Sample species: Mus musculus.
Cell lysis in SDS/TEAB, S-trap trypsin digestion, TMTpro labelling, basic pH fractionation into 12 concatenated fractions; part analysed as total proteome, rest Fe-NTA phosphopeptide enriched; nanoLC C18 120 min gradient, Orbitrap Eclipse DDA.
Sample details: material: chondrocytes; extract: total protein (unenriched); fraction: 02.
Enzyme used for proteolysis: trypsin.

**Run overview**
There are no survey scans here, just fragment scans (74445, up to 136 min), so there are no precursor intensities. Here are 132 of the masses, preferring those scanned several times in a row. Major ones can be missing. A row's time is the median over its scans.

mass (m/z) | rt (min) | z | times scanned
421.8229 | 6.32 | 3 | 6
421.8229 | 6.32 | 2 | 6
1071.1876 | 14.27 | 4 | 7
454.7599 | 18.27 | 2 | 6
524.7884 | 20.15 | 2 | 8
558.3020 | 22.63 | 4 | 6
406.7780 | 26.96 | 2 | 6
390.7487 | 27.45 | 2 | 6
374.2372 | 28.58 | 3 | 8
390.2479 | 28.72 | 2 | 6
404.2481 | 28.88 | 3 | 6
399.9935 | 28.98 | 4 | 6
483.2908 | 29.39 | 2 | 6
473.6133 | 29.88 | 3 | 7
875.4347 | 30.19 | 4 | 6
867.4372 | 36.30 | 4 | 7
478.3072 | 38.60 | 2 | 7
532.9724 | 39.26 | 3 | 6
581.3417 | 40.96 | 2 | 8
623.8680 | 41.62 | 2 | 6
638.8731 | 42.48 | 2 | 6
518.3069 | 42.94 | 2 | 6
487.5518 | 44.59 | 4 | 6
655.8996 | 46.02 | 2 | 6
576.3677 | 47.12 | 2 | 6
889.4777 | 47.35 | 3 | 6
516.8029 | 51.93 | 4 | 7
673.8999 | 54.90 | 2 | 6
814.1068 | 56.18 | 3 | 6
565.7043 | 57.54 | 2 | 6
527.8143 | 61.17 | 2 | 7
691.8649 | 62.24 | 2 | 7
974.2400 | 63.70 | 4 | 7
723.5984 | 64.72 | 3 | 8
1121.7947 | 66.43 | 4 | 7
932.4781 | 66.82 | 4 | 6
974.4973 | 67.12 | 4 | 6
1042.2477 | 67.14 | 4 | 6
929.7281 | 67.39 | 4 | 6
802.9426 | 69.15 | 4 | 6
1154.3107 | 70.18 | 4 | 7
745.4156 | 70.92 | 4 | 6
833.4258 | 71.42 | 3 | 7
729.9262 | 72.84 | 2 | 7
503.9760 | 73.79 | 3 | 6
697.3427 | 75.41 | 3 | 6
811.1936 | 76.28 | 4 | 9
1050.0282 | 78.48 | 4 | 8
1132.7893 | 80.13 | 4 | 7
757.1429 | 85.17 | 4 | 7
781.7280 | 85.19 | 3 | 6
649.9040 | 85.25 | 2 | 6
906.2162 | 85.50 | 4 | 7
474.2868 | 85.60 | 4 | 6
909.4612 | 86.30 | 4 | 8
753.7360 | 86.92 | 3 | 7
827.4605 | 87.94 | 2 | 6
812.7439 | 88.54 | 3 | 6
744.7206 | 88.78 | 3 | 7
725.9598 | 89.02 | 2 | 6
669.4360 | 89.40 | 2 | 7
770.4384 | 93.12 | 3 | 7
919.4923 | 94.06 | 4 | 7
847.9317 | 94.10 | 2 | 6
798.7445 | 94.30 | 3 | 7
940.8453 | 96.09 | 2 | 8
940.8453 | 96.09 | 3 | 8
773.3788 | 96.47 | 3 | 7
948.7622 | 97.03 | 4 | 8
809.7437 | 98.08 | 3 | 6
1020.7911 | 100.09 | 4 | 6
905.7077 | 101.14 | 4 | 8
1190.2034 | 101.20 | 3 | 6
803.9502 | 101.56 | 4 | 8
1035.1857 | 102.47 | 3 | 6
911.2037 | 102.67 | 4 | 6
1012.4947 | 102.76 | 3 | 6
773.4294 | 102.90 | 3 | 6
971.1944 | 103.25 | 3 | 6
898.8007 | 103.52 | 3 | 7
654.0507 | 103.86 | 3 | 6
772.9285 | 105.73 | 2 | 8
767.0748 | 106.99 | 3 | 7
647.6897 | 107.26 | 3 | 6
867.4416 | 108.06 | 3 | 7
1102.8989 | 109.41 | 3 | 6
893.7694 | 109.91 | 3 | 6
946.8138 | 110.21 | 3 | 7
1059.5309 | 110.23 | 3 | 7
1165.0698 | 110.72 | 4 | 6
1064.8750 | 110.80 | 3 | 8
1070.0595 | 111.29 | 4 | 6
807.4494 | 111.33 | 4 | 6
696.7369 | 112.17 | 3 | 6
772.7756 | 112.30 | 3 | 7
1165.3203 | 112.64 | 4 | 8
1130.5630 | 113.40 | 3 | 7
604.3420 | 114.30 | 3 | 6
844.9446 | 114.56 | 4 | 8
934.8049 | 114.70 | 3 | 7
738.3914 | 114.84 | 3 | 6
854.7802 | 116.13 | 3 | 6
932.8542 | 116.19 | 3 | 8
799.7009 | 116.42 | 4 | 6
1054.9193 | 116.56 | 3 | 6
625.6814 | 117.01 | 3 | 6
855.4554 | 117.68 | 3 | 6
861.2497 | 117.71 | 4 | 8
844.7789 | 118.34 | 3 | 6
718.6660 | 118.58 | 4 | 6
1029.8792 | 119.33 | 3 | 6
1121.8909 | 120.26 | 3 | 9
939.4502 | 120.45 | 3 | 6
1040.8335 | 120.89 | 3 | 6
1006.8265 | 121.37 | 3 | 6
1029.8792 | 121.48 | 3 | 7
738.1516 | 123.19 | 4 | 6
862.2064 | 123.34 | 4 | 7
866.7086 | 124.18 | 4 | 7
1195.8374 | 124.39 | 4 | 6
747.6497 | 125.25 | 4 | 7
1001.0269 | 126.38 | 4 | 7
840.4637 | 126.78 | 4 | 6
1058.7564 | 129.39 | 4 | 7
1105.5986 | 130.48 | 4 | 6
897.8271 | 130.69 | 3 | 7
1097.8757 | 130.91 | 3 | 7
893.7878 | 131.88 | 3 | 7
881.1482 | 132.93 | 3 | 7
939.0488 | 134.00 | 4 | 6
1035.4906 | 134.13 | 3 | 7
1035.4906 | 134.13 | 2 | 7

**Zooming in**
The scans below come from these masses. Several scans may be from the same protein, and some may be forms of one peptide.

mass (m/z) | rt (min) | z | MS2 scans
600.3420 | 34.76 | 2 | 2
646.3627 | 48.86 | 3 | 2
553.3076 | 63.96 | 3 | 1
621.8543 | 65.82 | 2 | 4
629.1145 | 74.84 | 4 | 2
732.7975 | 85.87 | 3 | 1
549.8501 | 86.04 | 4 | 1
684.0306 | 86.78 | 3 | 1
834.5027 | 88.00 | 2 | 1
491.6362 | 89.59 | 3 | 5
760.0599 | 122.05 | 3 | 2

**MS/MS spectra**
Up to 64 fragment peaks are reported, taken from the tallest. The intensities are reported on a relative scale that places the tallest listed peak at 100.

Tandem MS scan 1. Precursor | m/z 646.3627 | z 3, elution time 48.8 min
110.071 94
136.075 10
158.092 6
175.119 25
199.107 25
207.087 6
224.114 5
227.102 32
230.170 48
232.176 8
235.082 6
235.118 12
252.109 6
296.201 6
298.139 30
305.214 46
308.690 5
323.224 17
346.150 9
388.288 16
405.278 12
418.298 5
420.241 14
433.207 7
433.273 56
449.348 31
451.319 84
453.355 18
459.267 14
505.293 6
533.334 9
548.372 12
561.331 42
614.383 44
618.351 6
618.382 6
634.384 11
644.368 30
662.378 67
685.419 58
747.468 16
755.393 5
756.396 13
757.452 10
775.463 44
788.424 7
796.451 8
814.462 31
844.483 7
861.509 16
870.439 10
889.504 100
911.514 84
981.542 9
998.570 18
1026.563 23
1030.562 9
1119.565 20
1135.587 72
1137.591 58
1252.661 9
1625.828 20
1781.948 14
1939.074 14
Peaks accounted for:
110.071: immonium H
136.075: immonium Y
199.107: internal PE-28
224.114: internal NH-28
227.102: internal PE
235.118: internal HP
252.109: internal NH
298.139: internal PEA
305.214: tag ion
405.278: a1
433.273: b1
451.319: y1
533.334: a2
561.331: b2
614.383: y2
634.384: a3
644.368: b3-18
662.378: b3
685.419: y3
747.468: a4
757.452: b4-18
775.463: b4
796.451: y4-18
814.462: y4
861.509: a5
889.504: b5
911.514: y5
998.570: a6
1026.563: b6
1030.562: y6-18
1252.661: b8
Putative peptide: [TMTpro]-QQTLNHPEAYK[TMTpro]
Estimated confidence: 99%
Next best: none close

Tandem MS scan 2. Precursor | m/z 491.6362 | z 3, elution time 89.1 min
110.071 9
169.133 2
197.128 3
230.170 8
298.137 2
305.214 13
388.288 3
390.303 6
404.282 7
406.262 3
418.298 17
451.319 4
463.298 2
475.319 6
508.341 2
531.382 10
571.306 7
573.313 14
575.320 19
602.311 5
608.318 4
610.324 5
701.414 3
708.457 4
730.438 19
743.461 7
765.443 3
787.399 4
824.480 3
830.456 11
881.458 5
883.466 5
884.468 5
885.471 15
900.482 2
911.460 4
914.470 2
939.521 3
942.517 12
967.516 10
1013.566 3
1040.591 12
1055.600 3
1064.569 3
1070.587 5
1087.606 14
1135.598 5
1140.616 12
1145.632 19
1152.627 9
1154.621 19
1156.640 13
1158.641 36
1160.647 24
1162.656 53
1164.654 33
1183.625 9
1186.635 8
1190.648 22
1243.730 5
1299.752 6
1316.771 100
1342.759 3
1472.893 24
Peaks accounted for:
305.214: tag ion
390.303: a1
418.298: b1
451.319: y1
508.341: y2
531.382: b2
708.457: y4
765.443: b4
942.517: y6
1055.600: y7
1472.893: prec
Putative peptide: [TMTpro]-LIPDSIGK[TMTpro] with a sodium ion in place of a proton (+21.982 Da); the site is not settled
Estimated confidence: 40%
Next best: none close

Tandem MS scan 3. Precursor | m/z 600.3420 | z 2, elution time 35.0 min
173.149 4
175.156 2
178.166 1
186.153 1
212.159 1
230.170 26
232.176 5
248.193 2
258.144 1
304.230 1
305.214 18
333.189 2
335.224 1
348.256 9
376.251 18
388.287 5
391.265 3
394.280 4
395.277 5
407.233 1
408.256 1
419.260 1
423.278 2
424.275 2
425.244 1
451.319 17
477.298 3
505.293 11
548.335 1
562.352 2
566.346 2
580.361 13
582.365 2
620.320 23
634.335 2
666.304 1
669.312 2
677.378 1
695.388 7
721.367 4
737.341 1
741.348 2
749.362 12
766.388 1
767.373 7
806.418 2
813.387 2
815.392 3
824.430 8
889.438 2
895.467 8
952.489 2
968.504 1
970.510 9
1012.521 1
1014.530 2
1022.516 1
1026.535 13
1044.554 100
Peaks accounted for: no ion series assigned
Putative peptide: unidentified

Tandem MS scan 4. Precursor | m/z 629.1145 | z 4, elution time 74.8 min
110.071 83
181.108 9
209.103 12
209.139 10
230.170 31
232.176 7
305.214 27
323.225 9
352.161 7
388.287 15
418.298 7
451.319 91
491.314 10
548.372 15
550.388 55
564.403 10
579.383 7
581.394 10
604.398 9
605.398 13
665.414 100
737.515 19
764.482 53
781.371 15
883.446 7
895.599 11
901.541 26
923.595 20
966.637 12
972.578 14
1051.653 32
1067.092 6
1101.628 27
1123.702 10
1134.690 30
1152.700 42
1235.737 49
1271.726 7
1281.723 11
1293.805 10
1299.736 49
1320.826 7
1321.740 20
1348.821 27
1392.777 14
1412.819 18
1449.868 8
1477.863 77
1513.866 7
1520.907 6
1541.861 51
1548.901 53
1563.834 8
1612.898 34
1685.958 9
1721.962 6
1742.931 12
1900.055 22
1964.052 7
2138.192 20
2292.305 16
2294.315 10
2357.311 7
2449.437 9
Peaks accounted for:
110.071: immonium H
181.108: internal AH-28
209.103: internal AH
305.214: tag ion
352.161: internal HVD
451.319: y1
550.388: y2
665.414: y3
737.515: b1
764.482: y4
895.599: a2
901.541: y5
923.595: b2
972.578: y6
1051.653: b3
1101.628: y7
1134.690: b4-18
1152.700: b4
1235.737: b5-64
1281.723: b5-18
1299.736: b5
1348.821: b6-64
1412.819: b6
1477.863: b7-64
1513.866: a7
1541.861: b7
1548.901: b8-64
1612.898: b8
1685.958: b9-64
1900.055: b11-64
1964.052: b11
Putative peptide: [TMTpro]-K[TMTpro]WQTM[Oxidation]IEAHVDVK[TMTpro]
Estimated confidence: 99%
Next best: none close

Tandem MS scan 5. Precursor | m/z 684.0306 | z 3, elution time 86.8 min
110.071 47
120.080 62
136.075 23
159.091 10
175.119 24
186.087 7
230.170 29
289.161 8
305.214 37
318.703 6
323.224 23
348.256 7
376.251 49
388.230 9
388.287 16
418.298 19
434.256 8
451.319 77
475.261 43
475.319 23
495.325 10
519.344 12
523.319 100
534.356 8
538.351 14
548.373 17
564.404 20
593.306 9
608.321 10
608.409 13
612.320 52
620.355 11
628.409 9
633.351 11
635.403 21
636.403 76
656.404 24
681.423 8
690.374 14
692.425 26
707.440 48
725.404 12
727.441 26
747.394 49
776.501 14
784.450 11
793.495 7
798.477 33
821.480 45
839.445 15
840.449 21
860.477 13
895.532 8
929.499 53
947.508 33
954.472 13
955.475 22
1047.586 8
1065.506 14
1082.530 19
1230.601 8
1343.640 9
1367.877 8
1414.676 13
Peaks accounted for:
110.071: immonium H
120.080: immonium F
175.119: y1
186.087: internal AN
289.161: y2
305.214: tag ion
348.256: a1
376.251: b1
388.230: y3
475.261: y4
495.325: a2
523.319: b2
608.409: a3
612.320: y5
636.403: b3
707.440: b4
725.404: y6
821.480: b5
839.445: y7
954.472: y8
1065.506: y9-17
1082.530: y9
1343.640: y11
1414.676: y12
Putative peptide: [TMTpro]-AFIANFQDNLHSVNR
Estimated confidence: 99%
Next best: none close

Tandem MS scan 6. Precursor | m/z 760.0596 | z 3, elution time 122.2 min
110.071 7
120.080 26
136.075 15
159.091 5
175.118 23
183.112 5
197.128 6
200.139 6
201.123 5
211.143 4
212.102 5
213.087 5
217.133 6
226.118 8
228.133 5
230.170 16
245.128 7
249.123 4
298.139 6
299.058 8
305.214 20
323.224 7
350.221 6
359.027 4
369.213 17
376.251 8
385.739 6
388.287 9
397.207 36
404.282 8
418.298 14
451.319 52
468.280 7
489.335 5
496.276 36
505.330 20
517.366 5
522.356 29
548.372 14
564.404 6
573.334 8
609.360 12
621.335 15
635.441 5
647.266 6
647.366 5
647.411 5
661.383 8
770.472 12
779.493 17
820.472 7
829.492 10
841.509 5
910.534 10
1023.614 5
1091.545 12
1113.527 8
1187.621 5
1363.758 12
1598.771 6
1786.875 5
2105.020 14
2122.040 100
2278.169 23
Peaks accounted for:
120.080: immonium F
175.118: y1
305.214: tag ion
404.282: b1
621.335: y5
1091.545: y9
1187.621: b8
1598.771: y14
1786.875: b13
2278.169: prec
Putative peptide: [TMTpro]-VFEVSLADLQNDEVAFR with a sodium ion in place of a proton (+21.982 Da) (unlocalised)
Estimated confidence: 40%
Next best: none close

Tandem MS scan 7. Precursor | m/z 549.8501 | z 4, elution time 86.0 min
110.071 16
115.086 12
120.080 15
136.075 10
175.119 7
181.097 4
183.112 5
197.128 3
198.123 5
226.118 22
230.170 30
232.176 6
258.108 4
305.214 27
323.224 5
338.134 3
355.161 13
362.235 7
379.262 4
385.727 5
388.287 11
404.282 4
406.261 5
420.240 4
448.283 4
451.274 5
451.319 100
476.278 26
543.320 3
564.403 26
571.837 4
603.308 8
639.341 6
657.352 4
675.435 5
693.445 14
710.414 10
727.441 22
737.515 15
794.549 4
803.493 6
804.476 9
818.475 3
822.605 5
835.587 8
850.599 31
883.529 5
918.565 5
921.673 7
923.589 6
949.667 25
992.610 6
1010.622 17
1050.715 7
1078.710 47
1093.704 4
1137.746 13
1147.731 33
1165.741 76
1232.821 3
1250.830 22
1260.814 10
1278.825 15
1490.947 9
Peaks accounted for:
198.123: internal PQ-28
226.118: internal PQ
258.108: internal QE
305.214: tag ion
355.161: internal PQE
451.319: y1
564.403: y2
675.435: y3-18
693.445: y3
737.515: b1
803.493: y4-18
804.476: y4-17
822.605: a2
850.599: b2
921.673: a3
949.667: b3
1050.715: a4
1078.710: b4
1137.746: a5
1147.731: b5-18
1165.741: b5
1250.830: a6
1260.814: b6-18
1278.825: b6
Putative peptide: [TMTpro]-K[TMTpro]LVESLPQEIK[TMTpro]
Estimated confidence: 99%
Next best: none close

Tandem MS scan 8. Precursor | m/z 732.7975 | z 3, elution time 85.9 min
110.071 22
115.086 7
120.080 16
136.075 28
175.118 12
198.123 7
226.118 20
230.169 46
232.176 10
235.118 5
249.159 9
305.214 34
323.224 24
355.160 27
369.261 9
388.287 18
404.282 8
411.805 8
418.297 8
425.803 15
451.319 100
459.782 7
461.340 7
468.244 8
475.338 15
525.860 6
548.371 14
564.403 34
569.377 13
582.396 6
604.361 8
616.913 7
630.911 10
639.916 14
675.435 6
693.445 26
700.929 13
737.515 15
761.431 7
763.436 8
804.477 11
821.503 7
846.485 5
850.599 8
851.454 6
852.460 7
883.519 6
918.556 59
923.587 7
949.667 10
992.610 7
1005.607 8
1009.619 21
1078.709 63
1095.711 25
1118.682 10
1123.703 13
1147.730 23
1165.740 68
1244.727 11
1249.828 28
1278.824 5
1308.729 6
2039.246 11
The same neutral mass as scan 7, at another charge and at about the same time. Shared peaks include that scan's b2, b3, b4, b5, b6, y1, y2 and y3.
Peaks accounted for:
198.123: internal PQ-28
226.118: internal PQ
305.214: tag ion
355.160: internal PQE
369.261: b1^2+
425.803: b2^2+
451.319: y1
459.782: y5^2+
468.244: internal LPQE
475.338: b3^2+
564.403: y2
630.911: b6-18^2+
639.916: b6^2+
675.435: y3-18
693.445: y3
737.515: b1
804.477: y4-17
821.503: y4
850.599: b2
918.556: y5
949.667: b3
1078.709: b4
1118.682: y7
1147.730: b5-18
1165.740: b5
1278.824: b6
Putative peptide: [TMTpro]-K[TMTpro]LVESLPQEIK[TMTpro]
Estimated confidence: 99%
Next best: none close

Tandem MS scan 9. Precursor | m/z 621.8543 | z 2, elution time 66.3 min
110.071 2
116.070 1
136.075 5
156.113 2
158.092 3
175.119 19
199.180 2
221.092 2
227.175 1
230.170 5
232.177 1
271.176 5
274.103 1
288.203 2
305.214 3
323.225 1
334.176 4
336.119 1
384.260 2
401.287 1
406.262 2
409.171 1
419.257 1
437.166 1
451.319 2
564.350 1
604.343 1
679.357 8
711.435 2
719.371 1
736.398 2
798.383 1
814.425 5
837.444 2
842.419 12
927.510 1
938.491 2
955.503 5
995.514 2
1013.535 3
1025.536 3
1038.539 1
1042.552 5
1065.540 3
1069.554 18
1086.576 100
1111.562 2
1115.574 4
Peaks accounted for:
136.075: immonium Y
158.092: y1-17
175.119: y1
271.176: y2-17
274.103: internal TDG
288.203: y2
305.214: tag ion
334.176: internal GYL
336.119: internal DGY
384.260: y3-17
401.287: y3
406.262: b1
437.166: internal TDGY
564.350: y4
604.343: y5-17
679.357: b4
719.371: y6-17
736.398: y6
814.425: a5
837.444: y7
842.419: b5
927.510: a6
955.503: b6
Putative peptide: [TMTpro]-TTDGYLLR
Estimated confidence: 99%
Next best: none close

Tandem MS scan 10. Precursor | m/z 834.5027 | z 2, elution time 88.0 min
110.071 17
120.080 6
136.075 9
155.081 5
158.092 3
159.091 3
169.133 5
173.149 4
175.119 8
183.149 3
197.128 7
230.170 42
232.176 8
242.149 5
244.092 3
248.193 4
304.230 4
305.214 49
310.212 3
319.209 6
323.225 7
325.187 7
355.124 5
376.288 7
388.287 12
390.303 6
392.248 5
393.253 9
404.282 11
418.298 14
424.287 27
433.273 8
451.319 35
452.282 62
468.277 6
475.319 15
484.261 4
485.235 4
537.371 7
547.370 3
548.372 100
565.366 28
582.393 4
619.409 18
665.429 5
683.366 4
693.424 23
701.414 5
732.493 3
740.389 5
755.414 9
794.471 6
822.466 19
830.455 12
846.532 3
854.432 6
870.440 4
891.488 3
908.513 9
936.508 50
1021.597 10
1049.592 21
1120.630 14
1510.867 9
Peaks accounted for:
120.080: immonium F
242.149: internal LQ
244.092: internal EN
305.214: tag ion
424.287: a1
451.319: y1
452.282: b1
485.235: internal LQEN
537.371: a2
548.372: y2
565.366: b2
619.409: y3
665.429: a3
693.424: b3
732.493: y4
794.471: a4
822.466: b4
846.532: y5
908.513: a5
936.508: b5
1021.597: a6
1049.592: b6
1120.630: b7
Putative peptide: [TMTpro]-FLQENLAPK[TMTpro]
Estimated confidence: 99%
Next best: none close

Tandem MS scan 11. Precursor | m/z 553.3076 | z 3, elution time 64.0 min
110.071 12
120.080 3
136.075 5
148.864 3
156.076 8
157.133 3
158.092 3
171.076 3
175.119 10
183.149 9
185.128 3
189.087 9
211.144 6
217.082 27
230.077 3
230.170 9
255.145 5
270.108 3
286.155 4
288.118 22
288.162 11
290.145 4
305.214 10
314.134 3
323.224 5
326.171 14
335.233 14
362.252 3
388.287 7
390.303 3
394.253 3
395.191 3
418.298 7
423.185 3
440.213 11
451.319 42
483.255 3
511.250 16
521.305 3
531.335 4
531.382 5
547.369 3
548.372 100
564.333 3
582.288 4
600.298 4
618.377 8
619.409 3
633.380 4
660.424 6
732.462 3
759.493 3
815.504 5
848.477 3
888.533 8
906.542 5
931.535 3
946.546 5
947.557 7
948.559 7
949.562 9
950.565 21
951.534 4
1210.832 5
Peaks accounted for:
157.133: internal AL-28
183.149: internal PL-28
185.128: internal AL
189.087: a2
211.144: internal PL
217.082: b2
230.077: internal DN
270.108: b3-18
288.118: b3
305.214: tag ion
326.171: internal PLD
440.213: internal PLDN
451.319: y1
511.250: b6-18
548.372: y2
582.288: b7-18
600.298: b7
619.409: y3
848.477: y5
Putative peptide: SEALAGAPLDNAPK[TMTpro]
Estimated confidence: 99%
Next best: none close

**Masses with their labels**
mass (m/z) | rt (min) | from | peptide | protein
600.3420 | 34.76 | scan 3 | not assigned | -
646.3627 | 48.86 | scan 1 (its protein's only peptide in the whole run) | [TMTpro]-QQTLNHPEAYK[TMTpro] | Znf326 (rests on one peptide)
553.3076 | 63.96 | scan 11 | SEALAGAPLDNAPK[TMTpro] | Mrpl12
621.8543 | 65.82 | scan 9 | [TMTpro]-TTDGYLLR | Rps3a
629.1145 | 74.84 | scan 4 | [TMTpro]-K[TMTpro]WQTM[Oxidation]IEAHVDVK[TMTpro] | Rps3a
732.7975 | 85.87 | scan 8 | [TMTpro]-K[TMTpro]LVESLPQEIK[TMTpro] | Mrpl12
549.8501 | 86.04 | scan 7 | [TMTpro]-K[TMTpro]LVESLPQEIK[TMTpro] | Mrpl12
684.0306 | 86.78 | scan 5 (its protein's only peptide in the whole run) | [TMTpro]-AFIANFQDNLHSVNR | Med27 (rests on one peptide)
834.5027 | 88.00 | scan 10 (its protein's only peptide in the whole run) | [TMTpro]-FLQENLAPK[TMTpro] | Ivd (rests on one peptide)
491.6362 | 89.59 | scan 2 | [TMTpro]-LIPDSIGK[TMTpro] + a sodium ion in place of a proton (+21.982 Da) (site open) (only a guess) | Rps3a, if the peptide is right
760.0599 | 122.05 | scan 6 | [TMTpro]-VFEVSLADLQNDEVAFR and a sodium ion in place of a proton (+21.982 Da), position not fixed by the fragments (only a guess) | Rps3a, if the peptide is right

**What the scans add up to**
- Scans 4 and 9: 2 peptides of Small ribosomal subunit protein eS1 (Rps3a, P97351). These scans cover residues 116-136 of its 264 residues. Scans 2 and 6 may belong here too.
- Scans 7, 8 and 11: 2 peptides of Large ribosomal subunit protein bL12m (Mrpl12, Q9DB15). These scans cover residues 46-59 and 166-176 of its 201 residues.